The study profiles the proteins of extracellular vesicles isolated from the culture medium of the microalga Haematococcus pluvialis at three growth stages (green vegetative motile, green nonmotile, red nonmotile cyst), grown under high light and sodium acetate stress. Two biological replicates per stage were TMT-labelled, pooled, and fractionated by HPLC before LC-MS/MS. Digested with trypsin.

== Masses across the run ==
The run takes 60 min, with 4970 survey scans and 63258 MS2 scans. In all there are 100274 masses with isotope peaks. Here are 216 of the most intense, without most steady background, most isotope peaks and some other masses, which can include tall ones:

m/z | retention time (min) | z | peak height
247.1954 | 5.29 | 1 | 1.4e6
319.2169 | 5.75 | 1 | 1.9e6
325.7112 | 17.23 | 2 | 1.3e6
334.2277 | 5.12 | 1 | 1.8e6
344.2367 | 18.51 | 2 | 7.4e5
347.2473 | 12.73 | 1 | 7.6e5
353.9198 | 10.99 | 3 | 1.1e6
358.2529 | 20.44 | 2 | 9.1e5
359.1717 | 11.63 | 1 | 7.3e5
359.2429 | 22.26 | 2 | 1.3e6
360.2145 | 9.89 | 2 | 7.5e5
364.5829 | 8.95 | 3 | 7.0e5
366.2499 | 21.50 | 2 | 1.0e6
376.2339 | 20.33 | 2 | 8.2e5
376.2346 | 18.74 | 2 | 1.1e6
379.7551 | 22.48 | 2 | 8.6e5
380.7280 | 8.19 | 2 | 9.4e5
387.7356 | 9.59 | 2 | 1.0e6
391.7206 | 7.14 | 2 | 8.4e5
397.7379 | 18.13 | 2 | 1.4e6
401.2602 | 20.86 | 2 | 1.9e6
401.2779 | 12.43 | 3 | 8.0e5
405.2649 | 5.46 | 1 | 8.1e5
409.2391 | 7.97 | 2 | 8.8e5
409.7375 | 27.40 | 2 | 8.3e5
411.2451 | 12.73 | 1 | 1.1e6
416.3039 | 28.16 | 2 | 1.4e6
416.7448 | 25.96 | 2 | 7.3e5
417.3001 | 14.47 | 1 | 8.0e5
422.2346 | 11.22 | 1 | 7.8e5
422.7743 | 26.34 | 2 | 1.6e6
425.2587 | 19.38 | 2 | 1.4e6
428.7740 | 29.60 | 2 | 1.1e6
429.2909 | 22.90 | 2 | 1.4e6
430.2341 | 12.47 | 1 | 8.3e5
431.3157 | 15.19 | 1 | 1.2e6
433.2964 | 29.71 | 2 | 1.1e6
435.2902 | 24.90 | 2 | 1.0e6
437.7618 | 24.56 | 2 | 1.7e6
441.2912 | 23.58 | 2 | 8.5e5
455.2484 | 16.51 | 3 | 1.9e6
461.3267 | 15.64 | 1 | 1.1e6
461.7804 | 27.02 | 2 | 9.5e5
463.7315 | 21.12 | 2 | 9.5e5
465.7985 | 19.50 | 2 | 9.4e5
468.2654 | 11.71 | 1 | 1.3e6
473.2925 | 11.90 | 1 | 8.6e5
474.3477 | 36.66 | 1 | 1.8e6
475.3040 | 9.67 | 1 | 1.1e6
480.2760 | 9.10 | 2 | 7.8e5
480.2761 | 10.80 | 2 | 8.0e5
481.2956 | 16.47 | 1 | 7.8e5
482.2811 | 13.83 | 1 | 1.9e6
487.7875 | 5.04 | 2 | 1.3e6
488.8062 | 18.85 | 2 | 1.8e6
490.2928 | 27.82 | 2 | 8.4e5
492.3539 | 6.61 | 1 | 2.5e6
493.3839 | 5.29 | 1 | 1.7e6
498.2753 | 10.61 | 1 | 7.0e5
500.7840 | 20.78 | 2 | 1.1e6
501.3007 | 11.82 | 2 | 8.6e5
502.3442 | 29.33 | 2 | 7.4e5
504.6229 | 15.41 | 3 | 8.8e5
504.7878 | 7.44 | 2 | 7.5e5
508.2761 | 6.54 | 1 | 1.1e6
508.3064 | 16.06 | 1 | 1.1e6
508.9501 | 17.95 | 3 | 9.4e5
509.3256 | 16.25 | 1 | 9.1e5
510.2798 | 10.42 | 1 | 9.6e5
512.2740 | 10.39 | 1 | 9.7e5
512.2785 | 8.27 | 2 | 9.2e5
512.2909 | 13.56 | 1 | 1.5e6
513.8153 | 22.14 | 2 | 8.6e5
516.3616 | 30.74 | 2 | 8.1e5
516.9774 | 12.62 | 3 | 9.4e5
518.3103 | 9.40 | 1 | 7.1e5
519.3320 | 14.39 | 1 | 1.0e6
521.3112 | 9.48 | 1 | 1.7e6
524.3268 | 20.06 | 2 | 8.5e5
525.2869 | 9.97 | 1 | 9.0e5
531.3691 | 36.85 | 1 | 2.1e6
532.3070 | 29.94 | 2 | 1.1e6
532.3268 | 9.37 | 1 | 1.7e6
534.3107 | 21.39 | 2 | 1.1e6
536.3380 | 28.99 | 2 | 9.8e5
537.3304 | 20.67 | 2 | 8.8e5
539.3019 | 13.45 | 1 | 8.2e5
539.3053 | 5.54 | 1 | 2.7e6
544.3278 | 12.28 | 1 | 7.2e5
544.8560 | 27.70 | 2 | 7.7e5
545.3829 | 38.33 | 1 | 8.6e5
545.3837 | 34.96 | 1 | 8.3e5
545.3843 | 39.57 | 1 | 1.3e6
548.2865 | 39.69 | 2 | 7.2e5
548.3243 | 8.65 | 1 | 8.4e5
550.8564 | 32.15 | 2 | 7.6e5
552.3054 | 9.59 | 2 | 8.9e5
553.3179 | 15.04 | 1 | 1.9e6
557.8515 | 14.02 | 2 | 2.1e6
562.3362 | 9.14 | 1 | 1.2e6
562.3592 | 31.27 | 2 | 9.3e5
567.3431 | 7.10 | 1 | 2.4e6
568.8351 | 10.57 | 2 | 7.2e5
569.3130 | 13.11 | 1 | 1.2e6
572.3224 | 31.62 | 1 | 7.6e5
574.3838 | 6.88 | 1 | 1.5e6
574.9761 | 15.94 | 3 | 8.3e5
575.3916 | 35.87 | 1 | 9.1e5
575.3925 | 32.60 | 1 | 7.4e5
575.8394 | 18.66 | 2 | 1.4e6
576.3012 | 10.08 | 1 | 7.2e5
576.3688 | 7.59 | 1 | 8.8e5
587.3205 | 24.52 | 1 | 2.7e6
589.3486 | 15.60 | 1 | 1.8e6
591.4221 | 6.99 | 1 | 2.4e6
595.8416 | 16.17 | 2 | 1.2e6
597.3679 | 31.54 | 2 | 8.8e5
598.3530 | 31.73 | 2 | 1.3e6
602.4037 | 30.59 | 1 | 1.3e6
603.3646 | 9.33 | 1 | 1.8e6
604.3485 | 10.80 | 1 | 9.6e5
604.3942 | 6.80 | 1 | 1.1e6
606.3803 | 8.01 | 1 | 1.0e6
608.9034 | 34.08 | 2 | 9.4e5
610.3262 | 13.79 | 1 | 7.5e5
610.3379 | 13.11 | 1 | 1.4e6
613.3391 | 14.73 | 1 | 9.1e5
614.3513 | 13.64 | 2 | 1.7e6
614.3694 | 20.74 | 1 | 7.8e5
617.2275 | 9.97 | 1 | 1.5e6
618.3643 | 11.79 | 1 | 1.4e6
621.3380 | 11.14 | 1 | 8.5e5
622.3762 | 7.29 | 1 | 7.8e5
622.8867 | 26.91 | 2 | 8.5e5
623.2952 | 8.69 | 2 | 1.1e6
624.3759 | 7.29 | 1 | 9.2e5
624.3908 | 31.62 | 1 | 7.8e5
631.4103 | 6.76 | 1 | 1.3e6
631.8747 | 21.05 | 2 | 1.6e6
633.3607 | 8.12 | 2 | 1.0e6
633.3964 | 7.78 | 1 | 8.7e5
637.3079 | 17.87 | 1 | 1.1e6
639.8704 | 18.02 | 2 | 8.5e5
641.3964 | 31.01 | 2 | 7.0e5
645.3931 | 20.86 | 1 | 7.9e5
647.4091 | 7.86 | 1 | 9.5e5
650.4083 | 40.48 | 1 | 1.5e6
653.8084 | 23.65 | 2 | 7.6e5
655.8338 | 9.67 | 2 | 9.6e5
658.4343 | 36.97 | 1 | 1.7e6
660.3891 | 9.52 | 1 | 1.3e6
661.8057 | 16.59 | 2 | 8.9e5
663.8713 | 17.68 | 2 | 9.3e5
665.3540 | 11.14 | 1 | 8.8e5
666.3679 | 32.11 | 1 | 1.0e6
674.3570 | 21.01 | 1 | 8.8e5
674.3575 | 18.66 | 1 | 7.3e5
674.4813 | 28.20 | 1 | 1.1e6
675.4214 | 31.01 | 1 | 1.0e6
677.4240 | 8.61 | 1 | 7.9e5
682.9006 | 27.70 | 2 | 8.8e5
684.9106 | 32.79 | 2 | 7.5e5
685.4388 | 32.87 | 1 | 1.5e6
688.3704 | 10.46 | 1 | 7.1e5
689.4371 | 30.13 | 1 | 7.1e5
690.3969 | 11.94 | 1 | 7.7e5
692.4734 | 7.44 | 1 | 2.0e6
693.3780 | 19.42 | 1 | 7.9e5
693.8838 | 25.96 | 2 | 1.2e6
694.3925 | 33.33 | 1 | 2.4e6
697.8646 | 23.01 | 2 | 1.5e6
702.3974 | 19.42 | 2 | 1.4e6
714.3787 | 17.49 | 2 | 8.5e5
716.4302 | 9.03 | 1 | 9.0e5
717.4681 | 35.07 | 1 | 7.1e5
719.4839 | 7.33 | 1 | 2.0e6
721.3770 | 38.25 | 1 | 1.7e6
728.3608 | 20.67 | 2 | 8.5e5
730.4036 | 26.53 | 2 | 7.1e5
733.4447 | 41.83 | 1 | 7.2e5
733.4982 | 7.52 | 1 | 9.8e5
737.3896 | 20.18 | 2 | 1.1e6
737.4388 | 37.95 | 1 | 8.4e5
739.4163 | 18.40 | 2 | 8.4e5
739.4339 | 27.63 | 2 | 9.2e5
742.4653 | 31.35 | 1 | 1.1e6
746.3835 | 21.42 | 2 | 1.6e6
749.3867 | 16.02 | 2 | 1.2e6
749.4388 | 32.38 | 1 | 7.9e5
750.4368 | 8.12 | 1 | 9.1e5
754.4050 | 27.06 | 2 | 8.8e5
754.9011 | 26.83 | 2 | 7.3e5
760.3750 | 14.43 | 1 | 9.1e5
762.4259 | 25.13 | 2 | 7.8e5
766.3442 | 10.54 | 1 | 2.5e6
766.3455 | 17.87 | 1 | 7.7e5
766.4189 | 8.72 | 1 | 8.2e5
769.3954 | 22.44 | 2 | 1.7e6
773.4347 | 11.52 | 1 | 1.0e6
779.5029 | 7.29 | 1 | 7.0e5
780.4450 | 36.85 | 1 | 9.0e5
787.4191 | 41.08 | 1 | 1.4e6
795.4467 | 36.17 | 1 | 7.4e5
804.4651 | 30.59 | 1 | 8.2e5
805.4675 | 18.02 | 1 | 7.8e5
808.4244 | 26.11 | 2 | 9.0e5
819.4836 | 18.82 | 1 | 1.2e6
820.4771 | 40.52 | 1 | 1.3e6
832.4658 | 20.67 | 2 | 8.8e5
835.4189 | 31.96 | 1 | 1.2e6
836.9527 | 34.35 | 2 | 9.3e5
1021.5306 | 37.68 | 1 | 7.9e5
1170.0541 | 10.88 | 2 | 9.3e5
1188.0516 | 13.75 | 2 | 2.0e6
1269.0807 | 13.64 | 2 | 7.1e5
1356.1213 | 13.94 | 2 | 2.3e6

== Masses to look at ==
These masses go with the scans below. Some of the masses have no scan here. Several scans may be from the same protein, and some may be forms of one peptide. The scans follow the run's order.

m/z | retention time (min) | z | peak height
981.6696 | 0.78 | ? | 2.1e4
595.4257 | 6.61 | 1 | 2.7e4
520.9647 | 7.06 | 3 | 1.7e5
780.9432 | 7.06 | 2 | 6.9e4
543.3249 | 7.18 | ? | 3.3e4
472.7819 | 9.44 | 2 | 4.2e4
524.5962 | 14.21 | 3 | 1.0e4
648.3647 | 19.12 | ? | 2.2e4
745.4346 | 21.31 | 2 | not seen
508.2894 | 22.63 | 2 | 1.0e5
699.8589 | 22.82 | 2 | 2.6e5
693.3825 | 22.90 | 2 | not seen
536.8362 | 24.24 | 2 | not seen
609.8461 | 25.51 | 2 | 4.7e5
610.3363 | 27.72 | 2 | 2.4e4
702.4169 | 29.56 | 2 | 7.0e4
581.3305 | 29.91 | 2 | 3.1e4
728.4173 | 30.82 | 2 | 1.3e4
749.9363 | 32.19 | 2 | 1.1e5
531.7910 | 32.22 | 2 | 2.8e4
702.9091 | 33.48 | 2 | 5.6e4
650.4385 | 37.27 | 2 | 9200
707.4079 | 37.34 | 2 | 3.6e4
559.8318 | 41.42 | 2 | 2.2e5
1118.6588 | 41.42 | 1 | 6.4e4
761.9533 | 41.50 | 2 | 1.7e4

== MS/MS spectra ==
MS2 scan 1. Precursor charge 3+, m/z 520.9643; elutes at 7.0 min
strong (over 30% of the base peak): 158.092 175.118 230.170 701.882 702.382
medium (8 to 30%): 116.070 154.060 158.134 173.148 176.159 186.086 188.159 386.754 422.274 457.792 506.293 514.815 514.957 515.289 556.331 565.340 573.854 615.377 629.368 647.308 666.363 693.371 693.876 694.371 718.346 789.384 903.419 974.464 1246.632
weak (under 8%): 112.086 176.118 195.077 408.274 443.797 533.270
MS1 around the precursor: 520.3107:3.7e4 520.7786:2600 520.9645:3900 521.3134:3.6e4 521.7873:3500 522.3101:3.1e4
Fragment annotation: y1 175.118, y4 533.270, y5 647.308, y6 718.346, y7 789.384, y8 903.419, y9 974.464, b3++ 386.754, b4++ 422.274, b5++ 457.792, b6++ 514.815, b7++ 565.340, b8++ 629.368, y1-NH3 158.092, b6-NH3++ 506.293, b7-H2O++ 556.331, precursor-H2O+++ 514.957, precursor-NH3+++ 515.289, int AN 186.086, immonium R-NH3 112.086, intact tag 230.170
Matches:
1. [TMT6plex]-K[TMT6plex]ANAANTQER (secure, 99%)

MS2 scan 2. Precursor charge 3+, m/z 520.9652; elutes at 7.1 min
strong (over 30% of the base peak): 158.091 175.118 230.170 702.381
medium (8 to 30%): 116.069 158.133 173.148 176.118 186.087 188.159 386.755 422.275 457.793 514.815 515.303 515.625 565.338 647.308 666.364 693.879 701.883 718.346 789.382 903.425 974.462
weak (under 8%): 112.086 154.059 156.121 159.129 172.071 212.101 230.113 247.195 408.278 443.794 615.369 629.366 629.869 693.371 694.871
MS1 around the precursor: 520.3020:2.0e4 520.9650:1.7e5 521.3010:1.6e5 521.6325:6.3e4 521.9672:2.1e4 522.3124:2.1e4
Same precursor as scan 1 and at about the same time. The peaks in common include scan 1's b7++, b8++, y1, y5, y6, y7, y8 and y9.
Fragment annotation: y1 175.118, y5 647.308, y6 718.346, y7 789.382, y8 903.425, y9 974.462, b3++ 386.755, b4++ 422.275, b5++ 457.793, b6++ 514.815, b7++ 565.338, b8++ 629.366, y1-NH3 158.091, int AN 186.087, int TQ-H2O 212.101, int TQ 230.113, immonium R-NH3 112.086, intact tag 230.170, b8++ iso1 629.869
Matches:
1. [TMT6plex]-K[TMT6plex]ANAANTQER (secure, 99%)

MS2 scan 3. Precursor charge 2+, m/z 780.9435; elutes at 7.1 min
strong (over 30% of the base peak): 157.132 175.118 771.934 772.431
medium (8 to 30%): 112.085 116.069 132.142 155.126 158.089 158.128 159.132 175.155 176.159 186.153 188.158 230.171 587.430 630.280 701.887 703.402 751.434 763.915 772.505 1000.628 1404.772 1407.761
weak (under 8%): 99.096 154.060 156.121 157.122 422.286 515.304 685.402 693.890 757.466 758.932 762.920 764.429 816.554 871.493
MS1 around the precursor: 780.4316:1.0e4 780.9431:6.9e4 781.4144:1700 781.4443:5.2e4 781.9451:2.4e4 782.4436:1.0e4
Fragment annotation: y1 175.118, b1 587.430, b3 772.505, b9++ 693.890, y1-NH3 158.089, y5-NH3 630.280, precursor-H2O++ 771.934, precursor-NH3++ 772.431, intact tag 230.171
Matches:
1. [TMT6plex]-K[TMT6plex]ANAANTQER (probable, 90%)

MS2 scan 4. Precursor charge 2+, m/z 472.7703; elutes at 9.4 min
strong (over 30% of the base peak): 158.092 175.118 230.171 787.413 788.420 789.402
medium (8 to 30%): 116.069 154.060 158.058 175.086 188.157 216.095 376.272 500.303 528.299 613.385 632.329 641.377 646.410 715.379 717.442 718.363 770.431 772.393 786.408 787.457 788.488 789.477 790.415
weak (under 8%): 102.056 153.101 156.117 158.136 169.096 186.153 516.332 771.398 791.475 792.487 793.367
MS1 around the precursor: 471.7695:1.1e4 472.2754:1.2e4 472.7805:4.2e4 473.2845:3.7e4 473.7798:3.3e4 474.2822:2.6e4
Fragment annotation: nothing assigned
Matches: no reliable match

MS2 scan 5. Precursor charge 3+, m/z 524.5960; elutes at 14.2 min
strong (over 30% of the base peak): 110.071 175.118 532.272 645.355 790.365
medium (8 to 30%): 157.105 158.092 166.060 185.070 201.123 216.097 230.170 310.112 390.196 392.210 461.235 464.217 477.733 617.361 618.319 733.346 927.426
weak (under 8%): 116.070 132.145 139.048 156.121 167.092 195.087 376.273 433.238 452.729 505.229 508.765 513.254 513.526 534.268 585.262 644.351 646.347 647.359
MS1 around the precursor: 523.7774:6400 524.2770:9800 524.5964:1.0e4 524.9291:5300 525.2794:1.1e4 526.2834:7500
Fragment annotation: y1 175.118, y4 505.229, y5 618.319, y6 733.346, y7 790.365, y8 927.426, y8++ 464.217, b1 390.196, b2 461.235, b3 532.272, b4 645.355, b7++ 477.733, b8++ 534.268, y1-NH3 158.092, a2 433.238, a4 617.361, int HG-CO 167.092, int HG 195.087, int IS 201.123, int SQ 216.097, int HGD 310.112, immonium H 110.071, intact tag 230.170
Matches:
1. [TMT6plex]-C[Carbamidomethyl]AAIHGDISQDR (secure, 99%)

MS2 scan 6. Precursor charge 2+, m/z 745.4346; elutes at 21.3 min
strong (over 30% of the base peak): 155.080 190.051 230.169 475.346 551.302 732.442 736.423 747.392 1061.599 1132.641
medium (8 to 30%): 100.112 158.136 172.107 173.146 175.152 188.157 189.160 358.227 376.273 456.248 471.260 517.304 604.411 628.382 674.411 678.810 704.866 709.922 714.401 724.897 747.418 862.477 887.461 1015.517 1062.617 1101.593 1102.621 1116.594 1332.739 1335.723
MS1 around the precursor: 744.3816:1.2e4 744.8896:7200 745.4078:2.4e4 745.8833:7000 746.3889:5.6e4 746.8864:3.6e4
Fragment annotation: y1 376.273, y2 475.346, y4 732.442, y7 1061.599, y8 1132.641, b1 358.227, b6 887.461, b7 1015.517, precursor-H2O++ 736.423, intact tag 230.169
Matches:
1. [TMT6plex]-QASLEEQVK[TMT6plex] (secure, 99%)

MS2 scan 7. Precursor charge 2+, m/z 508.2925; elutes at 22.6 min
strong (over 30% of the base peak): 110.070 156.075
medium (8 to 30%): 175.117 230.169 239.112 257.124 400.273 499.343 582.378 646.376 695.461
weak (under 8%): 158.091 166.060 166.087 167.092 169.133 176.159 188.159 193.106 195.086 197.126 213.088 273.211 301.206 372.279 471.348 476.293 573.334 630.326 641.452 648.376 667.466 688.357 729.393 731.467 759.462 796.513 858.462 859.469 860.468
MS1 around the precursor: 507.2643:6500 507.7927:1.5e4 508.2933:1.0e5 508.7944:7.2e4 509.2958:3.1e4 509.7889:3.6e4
Fragment annotation: y1 156.075, y2 257.124, b1 301.206, b2 400.273, b3 499.343, b4 646.376, b5 759.462, y2-H2O 239.112, b4-CH4SO 582.378, b5-CH4SO 695.461, b6-CH4SO 796.513, a1 273.211, a2 372.279, a3 471.348, a5 731.467, precursor-CH4SO++ 476.293, immonium H 110.070, intact tag 230.169
Matches:
1. [TMT6plex]-AVVM[Oxidation]ITH (secure, 99%)

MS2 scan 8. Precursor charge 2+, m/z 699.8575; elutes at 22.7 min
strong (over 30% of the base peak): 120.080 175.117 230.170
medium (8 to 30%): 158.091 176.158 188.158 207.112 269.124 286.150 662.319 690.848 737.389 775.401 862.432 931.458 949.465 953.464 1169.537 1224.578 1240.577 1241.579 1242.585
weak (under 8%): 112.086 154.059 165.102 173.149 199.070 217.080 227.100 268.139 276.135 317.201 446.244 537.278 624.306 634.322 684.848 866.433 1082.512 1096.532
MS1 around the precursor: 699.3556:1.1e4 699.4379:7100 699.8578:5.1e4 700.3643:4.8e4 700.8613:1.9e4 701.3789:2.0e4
Fragment annotation: y1 175.117, y4 537.278, y5 624.306, y6 737.389, y7 866.433, y8 953.464, y9 1082.512, b1 317.201, b2 446.244, b4 662.319, b5 775.401, b6 862.432, b7 949.465, b8 1096.532, b9 1224.578, y1-NH3 158.091, y2-NH3 286.150, b7-H2O 931.458, a4 634.322, precursor-H2O++ 690.848, int ES-H2O 199.070, int ES 217.080, int FQ 276.135, immonium R-NH3 112.086, immonium F 120.080, intact tag 230.170
Matches:
1. [TMT6plex]-SESELSSFQR (secure, 99%)

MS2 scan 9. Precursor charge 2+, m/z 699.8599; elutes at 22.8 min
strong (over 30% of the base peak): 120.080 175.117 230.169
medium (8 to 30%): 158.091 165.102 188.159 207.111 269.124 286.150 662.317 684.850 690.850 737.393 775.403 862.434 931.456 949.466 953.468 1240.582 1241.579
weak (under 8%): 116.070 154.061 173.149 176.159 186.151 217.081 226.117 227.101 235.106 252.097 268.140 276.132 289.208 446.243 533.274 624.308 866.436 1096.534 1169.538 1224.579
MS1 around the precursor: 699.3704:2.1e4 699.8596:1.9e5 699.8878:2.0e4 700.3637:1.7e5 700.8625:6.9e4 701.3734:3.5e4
Same precursor as scan 8 and at about the same time. The peaks in common include that scan's b6, b7, b8, y1, y5, y6, y7 and y8.
Fragment annotation: y1 175.117, y5 624.308, y6 737.393, y7 866.436, y8 953.468, b2 446.243, b3 533.274, b4 662.317, b5 775.403, b6 862.434, b7 949.466, b8 1096.534, y1-NH3 158.091, y2-NH3 286.150, b7-H2O 931.456, a1 289.208, precursor-H2O++ 690.850, int SF-CO 207.111, int ES 217.081, int SF 235.106, int FQ 276.132, immonium F 120.080, intact tag 230.169
Matches:
1. [TMT6plex]-SESELSSFQR (secure, 99%)

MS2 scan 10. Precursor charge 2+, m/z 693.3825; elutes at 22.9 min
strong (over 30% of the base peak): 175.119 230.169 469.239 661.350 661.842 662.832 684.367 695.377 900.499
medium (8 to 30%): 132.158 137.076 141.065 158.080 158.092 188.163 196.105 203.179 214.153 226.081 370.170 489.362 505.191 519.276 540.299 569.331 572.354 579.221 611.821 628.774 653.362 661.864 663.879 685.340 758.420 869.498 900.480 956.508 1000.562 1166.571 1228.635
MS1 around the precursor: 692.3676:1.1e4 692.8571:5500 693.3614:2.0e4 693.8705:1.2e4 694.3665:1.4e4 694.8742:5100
Fragment annotation: y1 175.119, y10 956.508, b6 758.420, b8 900.499, y1-NH3 158.092, y3-NH3 370.170, y4-NH3 469.239, precursor-H2O++ 684.367, intact tag 230.169
Matches:
1. [TMT6plex]-EAGTGLAAVPDR (probable, 90%)

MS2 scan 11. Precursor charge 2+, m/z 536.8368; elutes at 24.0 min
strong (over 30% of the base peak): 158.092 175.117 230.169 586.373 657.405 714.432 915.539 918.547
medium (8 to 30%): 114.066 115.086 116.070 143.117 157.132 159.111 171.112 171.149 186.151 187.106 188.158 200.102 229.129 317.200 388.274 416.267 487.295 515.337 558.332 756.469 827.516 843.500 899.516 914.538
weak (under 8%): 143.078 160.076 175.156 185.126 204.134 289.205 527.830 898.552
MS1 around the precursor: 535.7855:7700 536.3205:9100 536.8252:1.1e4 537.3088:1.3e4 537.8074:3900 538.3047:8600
Fragment annotation: y1 175.117, y5 487.295, y6 558.332, y8 756.469, b1 317.200, b2 416.267, b3 515.337, b4 586.373, b5 657.405, b6 714.432, b7 827.516, b8 898.552, y1-NH3 158.092, y2-NH3 229.129, a1 289.205, a2 388.274, precursor-H2O++ 527.830, int VA-CO 143.117, int LA-CO 157.132, int VA 171.112, int LA 185.126, int AAG 200.102, intact tag 230.169
Matches:
1. [TMT6plex]-SVVAAGLAR (secure, 99%)

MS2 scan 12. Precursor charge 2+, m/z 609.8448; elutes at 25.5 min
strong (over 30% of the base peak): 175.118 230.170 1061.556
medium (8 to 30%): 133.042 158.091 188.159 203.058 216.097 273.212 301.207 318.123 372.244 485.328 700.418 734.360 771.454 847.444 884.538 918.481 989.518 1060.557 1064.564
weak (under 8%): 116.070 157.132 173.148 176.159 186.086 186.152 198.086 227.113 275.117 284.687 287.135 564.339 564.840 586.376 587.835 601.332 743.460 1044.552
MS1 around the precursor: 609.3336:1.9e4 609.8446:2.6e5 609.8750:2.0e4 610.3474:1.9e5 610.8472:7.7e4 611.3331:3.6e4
Fragment annotation: y1 175.118, y6 734.360, y7 847.444, y8 918.481, b1 301.207, b2 372.244, b3 485.328, b4 586.376, b5 700.418, b6 771.454, b7 884.538, y1-NH3 158.091, y2-NH3 318.123, a1 273.212, a6 743.460, precursor-NH3++ 601.332, int NA 186.086, int TN-H2O 198.086, int TN 216.097, int TNA 287.135, immonium C(cam) 133.042, intact tag 230.170
Matches:
1. [TMT6plex]-AALTNAIC[Carbamidomethyl]R (secure, 99%)

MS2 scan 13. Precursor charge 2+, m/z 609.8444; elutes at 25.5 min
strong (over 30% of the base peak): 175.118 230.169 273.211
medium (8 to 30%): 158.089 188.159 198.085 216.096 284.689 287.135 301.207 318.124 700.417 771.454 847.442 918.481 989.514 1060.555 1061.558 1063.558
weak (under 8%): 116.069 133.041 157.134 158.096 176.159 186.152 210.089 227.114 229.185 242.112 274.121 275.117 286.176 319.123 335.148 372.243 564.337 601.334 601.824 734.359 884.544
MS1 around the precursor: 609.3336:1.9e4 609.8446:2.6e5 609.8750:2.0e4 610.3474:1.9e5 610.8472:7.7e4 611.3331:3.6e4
The same precursor as scan 12 and at about the same time. Recurring here: that scan's b2, b5, b6, b7, y1, y6, y7 and y8.
Fragment annotation: y1 175.118, y2 335.148, y6 734.359, y7 847.442, y8 918.481, b1 301.207, b2 372.243, b5 700.417, b6 771.454, b7 884.544, y2-NH3 318.124, a1 273.211, precursor-NH3++ 601.334, int ALT 286.176, int TNA 287.135, immonium C(cam) 133.041, intact tag 230.169
Matches:
1. [TMT6plex]-AALTNAIC[Carbamidomethyl]R (secure, 99%)

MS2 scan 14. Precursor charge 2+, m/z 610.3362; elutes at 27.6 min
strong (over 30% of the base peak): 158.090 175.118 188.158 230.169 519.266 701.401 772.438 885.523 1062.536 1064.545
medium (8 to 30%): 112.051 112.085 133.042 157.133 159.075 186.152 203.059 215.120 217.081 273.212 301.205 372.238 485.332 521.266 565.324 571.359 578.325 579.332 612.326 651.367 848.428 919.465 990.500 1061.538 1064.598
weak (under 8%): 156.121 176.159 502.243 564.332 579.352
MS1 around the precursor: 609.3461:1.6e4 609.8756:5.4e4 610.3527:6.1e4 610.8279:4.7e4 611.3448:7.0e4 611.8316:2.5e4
Compared with scan 12, the neutral mass is about 0.98 Da heavier. Shared peaks include that scan's b1, b2, b3 and y1. Moved by the same mass: that scan's b5 to 701.401, b6 to 772.438, b7 to 885.523, y7 to 848.428, y8 to 919.465.
Fragment annotation: y1 175.118, y4 519.266, y7 848.428, y8 919.465, b1 301.205, b2 372.238, b3 485.332, b5 701.401, b6 772.438, b7 885.523, y1-NH3 158.090, y4-NH3 502.243, a1 273.212, int TN[Deamidated] 217.081, immonium C(cam) 133.042, intact tag 230.169
Matches:
1. [TMT6plex]-AALTN[Deamidated]AIC[Carbamidomethyl]R (secure, 99%)

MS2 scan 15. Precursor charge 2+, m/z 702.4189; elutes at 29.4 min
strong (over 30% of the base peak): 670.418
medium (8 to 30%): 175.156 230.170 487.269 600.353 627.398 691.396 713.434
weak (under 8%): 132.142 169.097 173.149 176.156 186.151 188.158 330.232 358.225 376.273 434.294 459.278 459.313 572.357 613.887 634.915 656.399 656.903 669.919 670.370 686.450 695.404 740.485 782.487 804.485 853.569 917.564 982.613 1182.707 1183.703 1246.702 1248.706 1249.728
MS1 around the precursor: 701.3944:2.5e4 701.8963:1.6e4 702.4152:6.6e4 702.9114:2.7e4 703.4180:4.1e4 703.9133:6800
Fragment annotation: y1 376.273, y4 691.396, y5 804.485, y6 917.564, b1 358.225, b2 487.269, b3 600.353, b4 713.434, y2-CH4SO 459.313, y4-CH4SO 627.398, y5-CH4SO 740.485, y6-CH4SO 853.569, y7-CH4SO 982.613, a1 330.232, a2 459.278, a3 572.357, precursor-CH4SO++ 670.418, intact tag 230.170
Matches:
1. [TMT6plex]-QELLPAM[Oxidation]K[TMT6plex] (secure, 99%)

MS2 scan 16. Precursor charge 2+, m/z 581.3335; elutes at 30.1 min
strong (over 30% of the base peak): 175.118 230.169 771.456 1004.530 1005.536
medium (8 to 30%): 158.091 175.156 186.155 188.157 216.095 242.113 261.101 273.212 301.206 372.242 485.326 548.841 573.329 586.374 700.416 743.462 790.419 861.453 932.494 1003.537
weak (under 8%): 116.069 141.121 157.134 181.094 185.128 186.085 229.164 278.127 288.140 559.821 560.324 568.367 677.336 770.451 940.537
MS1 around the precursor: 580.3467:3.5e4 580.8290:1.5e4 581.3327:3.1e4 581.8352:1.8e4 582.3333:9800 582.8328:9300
Against scan 13, this peptide measures about 57.02 Da lighter. Shared peaks include that scan's b1, b2, b5, b6 and y1. Moved by the same mass: scan 13's y2 to 278.127, y6 to 677.336, y7 to 790.419, y8 to 861.453.
Fragment annotation: y1 175.118, y2 278.127, y6 677.336, y7 790.419, y8 861.453, b1 301.206, b2 372.242, b3 485.326, b4 586.374, b5 700.416, b6 771.456, y1-NH3 158.091, y2-NH3 261.101, b4-H2O 568.367, a1 273.212, a6 743.462, int AL-CO 157.134, int AL 185.128, int NA 186.085, int TN 216.095, intact tag 230.169
Matches:
1. [TMT6plex]-AALTNAICR (secure, 99%)

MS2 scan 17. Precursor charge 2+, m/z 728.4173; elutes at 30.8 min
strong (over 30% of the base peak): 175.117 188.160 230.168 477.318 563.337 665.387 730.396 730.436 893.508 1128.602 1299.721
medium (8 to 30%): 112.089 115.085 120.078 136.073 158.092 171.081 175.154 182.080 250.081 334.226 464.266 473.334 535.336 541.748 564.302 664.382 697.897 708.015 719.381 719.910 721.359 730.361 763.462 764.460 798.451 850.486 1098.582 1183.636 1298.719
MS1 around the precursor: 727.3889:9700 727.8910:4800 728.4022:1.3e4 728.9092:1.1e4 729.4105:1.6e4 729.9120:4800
Fragment annotation: y2 477.318, y6 893.508, b2 464.266, b3 563.337, b4 664.382, b5 763.462, b6 850.486, a3 535.336, precursor-NH3++ 719.910, immonium F 120.078, intact tag 230.168
Matches:
1. [TMT6plex]-SFVTVSETK[TMT6plex] (probable, 90%)

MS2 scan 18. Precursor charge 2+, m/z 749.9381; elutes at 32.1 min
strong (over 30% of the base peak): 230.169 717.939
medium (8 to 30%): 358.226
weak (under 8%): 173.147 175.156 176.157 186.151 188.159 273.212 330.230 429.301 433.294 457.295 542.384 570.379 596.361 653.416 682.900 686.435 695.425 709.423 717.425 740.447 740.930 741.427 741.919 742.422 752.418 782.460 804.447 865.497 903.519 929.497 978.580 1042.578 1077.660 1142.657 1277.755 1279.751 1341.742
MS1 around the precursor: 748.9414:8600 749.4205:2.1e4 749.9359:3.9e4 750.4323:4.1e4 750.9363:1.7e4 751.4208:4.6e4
Fragment annotation: y2 433.294, y3 596.361, y4 695.425, y5 782.460, y6 929.497, y7 1042.578, b1 358.226, b2 457.295, b3 570.379, b4 717.425, b5 804.447, b6 903.519, y6-CH4SO 865.497, y7-CH4SO 978.580, b4-CH4SO 653.416, b5-CH4SO 740.447, a1 330.230, a2 429.301, a3 542.384, precursor-CH4SO++ 717.939, precursor-H2O++ 740.930, precursor-NH3++ 741.427, intact tag 230.169
Matches:
1. [TMT6plex]-QVLM[Oxidation]SVYGK[TMT6plex] (secure, 99%)

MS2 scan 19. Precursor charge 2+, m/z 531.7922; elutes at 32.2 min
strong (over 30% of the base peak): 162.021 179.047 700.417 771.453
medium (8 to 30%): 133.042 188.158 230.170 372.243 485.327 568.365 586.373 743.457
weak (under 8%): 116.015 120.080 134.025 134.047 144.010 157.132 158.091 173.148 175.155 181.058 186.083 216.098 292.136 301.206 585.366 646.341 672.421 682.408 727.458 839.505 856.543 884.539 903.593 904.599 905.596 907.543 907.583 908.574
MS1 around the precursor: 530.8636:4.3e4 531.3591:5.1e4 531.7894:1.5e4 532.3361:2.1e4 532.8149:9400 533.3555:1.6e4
Compared with scan 16, this peptide measures about 99.08 Da lighter. Recurring here: that scan's b1, b2, b3, b4, b5 and b6. Shifted by that mass: scan 16's y2 to 179.047 (y1 here).
Fragment annotation: y1 179.047, b1 301.206, b2 372.243, b3 485.327, b4 586.373, b5 700.417, b6 771.453, b7 884.539, b4-H2O 568.365, b5-H2O 682.408, a5 672.421, a6 743.457, a7 856.543, int TN 216.098, immonium C(cam) 133.042, intact tag 230.170
Matches:
1. [TMT6plex]-AALTNAIC[Carbamidomethyl] (secure, 99%)

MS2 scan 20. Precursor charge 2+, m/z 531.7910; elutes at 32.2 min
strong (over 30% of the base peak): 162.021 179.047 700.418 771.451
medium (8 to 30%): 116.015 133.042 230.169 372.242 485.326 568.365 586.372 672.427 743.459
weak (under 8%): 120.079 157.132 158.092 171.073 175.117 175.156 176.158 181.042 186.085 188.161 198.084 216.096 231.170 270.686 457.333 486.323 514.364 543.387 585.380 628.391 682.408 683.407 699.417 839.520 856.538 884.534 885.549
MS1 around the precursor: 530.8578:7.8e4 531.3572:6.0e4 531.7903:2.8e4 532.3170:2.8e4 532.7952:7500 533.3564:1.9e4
The same precursor as scan 19 and at about the same time. Shared peaks include scan 19's b2, b3, b4, b5, b6, b7 and y1.
Fragment annotation: y1 179.047, b2 372.242, b3 485.326, b4 586.372, b5 700.418, b6 771.451, b7 884.534, b4-H2O 568.365, b5-H2O 682.408, a3 457.333, a6 743.459, a7 856.538, int NA-CO 158.092, int NA 186.085, int TN-H2O 198.084, int TN 216.096, immonium C(cam) 133.042, intact tag 230.169
Matches:
1. [TMT6plex]-AALTNAIC[Carbamidomethyl] (secure, 99%)

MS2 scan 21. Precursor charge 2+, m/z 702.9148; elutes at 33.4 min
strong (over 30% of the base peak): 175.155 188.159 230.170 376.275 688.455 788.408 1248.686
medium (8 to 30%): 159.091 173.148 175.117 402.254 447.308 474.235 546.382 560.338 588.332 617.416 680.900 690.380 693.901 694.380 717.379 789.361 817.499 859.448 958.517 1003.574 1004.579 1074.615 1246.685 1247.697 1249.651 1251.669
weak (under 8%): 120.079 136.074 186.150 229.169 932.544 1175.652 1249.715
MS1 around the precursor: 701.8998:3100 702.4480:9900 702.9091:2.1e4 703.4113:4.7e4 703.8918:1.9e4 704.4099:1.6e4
Fragment annotation: y1 376.275, y2 447.308, y3 546.382, y4 617.416, y5 688.455, y6 817.499, y7 1003.574, y8 1074.615, b2 402.254, b3 588.332, b4 717.379, b5 788.408, b6 859.448, b7 958.517, a3 560.338, precursor-H2O++ 693.901, immonium W 159.091, intact tag 230.170, y7 iso1 1004.579
Matches:
1. [TMT6plex]-TAWEAAVAK[TMT6plex] (secure, 99%)

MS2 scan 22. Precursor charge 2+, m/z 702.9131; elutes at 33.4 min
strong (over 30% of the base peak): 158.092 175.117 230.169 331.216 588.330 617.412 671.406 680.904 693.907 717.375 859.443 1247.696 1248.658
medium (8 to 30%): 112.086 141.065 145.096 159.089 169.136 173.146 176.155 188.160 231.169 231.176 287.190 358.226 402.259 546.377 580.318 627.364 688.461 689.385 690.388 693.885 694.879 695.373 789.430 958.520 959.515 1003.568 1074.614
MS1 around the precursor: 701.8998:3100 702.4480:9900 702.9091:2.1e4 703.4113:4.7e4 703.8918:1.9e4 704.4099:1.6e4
The same precursor as scan 21 and at about the same time. The peaks in common include that scan's b4, b6, b7, y3, y4, y5, y7 and y8.
Fragment annotation: y3 546.377, y4 617.412, y5 688.461, y7 1003.568, y8 1074.614, b1 331.216, b2 402.259, b3 588.330, b4 717.375, b6 859.443, b7 958.520, precursor-H2O++ 693.907, immonium W 159.089, intact tag 230.169
Matches:
1. [TMT6plex]-TAWEAAVAK[TMT6plex] (secure, 99%)

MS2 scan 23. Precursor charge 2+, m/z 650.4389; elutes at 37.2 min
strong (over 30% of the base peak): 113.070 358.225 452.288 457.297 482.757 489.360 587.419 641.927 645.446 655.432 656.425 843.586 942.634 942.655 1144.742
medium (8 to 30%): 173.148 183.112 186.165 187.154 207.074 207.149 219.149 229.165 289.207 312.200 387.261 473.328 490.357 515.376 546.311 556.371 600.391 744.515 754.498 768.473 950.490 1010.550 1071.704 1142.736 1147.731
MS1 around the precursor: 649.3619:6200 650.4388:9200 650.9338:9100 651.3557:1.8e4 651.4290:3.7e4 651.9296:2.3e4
Fragment annotation: y2 489.360, y4 645.446, y5 744.515, y6 843.586, y7 942.655, b1 358.225, b2 457.297, b3 556.371, b4 655.432, b5 754.498, precursor-NH3++ 641.927
Matches:
1. [TMT6plex]-QVVVVGLK[TMT6plex] (secure, 99%)

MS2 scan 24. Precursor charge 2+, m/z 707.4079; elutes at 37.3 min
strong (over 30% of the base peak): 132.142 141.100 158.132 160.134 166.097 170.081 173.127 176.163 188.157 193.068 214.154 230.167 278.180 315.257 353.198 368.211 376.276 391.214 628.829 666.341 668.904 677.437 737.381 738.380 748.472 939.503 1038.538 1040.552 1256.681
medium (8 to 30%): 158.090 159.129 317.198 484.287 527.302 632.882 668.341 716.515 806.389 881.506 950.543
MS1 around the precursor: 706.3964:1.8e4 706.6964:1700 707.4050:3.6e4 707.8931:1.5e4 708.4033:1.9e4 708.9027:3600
Fragment annotation: y1 376.276, y4 677.437, y5 748.472, y7 950.543, b1 317.198, b4 666.341, b5 737.381, b8 1038.538, b6-H2O 806.389, intact tag 230.167
Matches:
1. [TMT6plex]-SFAMASITK[TMT6plex] (probable, 95%)

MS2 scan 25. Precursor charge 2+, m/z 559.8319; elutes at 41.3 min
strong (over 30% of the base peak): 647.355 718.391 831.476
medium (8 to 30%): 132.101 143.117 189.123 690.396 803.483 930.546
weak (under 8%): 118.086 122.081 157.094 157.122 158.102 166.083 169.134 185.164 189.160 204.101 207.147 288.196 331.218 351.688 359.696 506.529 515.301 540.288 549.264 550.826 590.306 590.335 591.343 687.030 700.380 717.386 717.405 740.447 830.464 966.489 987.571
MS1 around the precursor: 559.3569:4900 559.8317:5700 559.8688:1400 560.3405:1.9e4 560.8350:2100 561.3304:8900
Fragment annotation: y1 132.101, y2 189.123, b1 331.218, b4 590.335, b5 647.355, b6 718.391, b7 831.476, b8 930.546, b9 987.571, b6-H2O 700.380, a6 690.396, a7 803.483, precursor-H2O++ 550.826
Matches:
1. [TMT6plex]-TSTAGALVGL (secure, 99%)

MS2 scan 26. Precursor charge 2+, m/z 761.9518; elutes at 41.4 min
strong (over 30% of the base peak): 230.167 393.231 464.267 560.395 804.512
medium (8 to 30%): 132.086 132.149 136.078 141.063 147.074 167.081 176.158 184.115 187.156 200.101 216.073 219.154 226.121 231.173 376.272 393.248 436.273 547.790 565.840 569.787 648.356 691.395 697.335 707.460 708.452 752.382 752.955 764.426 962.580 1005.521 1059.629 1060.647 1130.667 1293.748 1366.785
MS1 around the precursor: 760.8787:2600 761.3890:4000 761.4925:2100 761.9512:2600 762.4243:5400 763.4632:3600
Fragment annotation: y1 376.272, y3 560.395, y4 707.460, y5 804.512, y7 962.580, y8 1059.629, y9 1130.667, y9++ 565.840, b1 393.231, b2 464.267, b4 648.356, a2 436.273, intact tag 230.167
Matches:
1. [TMT6plex]-YAPSAPFALK[TMT6plex] (secure, 99%)

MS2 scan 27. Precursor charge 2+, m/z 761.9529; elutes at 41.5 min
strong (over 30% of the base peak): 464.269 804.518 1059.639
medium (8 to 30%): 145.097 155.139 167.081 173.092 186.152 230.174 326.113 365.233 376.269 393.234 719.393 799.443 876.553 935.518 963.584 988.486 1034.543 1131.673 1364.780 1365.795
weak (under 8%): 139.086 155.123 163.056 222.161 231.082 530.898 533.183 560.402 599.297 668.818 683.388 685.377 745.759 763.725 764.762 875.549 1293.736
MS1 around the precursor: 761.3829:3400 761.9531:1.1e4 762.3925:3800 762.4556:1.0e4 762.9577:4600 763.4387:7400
The same precursor as scan 26 and at about the same time. Shared peaks include scan 26's b1, b2, y1, y3, y5 and y8.
Fragment annotation: y1 376.269, y3 560.402, y5 804.518, y6 875.549, y8 1059.639, b1 393.234, b2 464.269, b5 719.393, b8 1034.543, a1 365.233
Matches:
1. [TMT6plex]-YAPSAPFALK[TMT6plex] (secure, 99%)

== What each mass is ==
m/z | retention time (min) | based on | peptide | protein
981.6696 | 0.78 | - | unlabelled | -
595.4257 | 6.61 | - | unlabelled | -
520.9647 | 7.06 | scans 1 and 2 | [TMT6plex]-K[TMT6plex]ANAANTQER | ABC transporter (A0A6A0A2V3)
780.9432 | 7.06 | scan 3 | [TMT6plex]-K[TMT6plex]ANAANTQER | ABC transporter (A0A6A0A2V3)
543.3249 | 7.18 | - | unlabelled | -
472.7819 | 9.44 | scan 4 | unlabelled | -
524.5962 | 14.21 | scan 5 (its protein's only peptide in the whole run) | [TMT6plex]-C[Carbamidomethyl]AAIHGDISQDR | RNA helicase (A0A699YXN6) (rests on one peptide)
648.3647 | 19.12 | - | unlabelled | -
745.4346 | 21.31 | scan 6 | [TMT6plex]-QASLEEQVK[TMT6plex] | ABC transporter (A0A6A0A2V3)
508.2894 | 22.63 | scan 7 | [TMT6plex]-AVVM[Oxidation]ITH | ABC transporter (A0A6A0A2V3)
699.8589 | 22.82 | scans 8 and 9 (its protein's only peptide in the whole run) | [TMT6plex]-SESELSSFQR | Proteasome subunit alpha type (A0A699YTA5) (rests on one peptide)
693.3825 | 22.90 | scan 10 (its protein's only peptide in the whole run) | [TMT6plex]-EAGTGLAAVPDR | Uncharacterized protein (A0A699Z564) (rests on one peptide)
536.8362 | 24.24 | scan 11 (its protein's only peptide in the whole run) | [TMT6plex]-SVVAAGLAR | S-adenosylmethionine synthase (A0A699YPH6) (rests on one peptide)
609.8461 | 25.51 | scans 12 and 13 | [TMT6plex]-AALTNAIC[Carbamidomethyl]R | ABC transporter (A0A6A0A2V3)
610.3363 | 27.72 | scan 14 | [TMT6plex]-AALTN[Deamidated]AIC[Carbamidomethyl]R | ABC transporter (A0A6A0A2V3)
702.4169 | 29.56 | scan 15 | [TMT6plex]-QELLPAM[Oxidation]K[TMT6plex] | ABC transporter (A0A6A0A2V3)
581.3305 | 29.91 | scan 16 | [TMT6plex]-AALTNAICR | ABC transporter (A0A6A0A2V3)
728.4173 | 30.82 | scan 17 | [TMT6plex]-SFVTVSETK[TMT6plex] | Kinesin-like protein (A0A699YNF9)
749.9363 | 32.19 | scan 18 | [TMT6plex]-QVLM[Oxidation]SVYGK[TMT6plex] | ABC transporter (A0A6A0A2V3)
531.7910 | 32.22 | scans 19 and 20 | [TMT6plex]-AALTNAIC[Carbamidomethyl] | ABC transporter (A0A6A0A2V3)
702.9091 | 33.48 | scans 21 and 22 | [TMT6plex]-TAWEAAVAK[TMT6plex] | ABC transporter (A0A6A0A2V3)
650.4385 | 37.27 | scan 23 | [TMT6plex]-QVVVVGLK[TMT6plex] | Kinesin-like protein (A0A699YNF9)
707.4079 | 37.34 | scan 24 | [TMT6plex]-SFAMASITK[TMT6plex] | a variant or close relative of ABC transporter (A0A6A0A2V3)
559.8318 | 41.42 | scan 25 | [TMT6plex]-TSTAGALVGL | ABC transporter (A0A6A0A2V3)
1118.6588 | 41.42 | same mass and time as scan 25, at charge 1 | [TMT6plex]-TSTAGALVGL | ABC transporter (A0A6A0A2V3)
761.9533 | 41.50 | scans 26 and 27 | [TMT6plex]-YAPSAPFALK[TMT6plex] | ABC transporter (A0A6A0A2V3)

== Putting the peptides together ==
- Scans 1, 2, 3, 6, 7, 12, 13, 14, 15, 16, 18, 19, 20, 21, 22, 24, 25, 26 and 27: 11 peptides of ABC transporter (HaLaN_24770, A0A6A0A2V3, Haematococcus lacustris) or of its close relatives.
- Scans 17 and 23: 2 peptides of Kinesin-like protein (HaLaN_06528, A0A699YNF9, Haematococcus lacustris). These scans cover residues 182-190 and 507-514 of its 838 residues.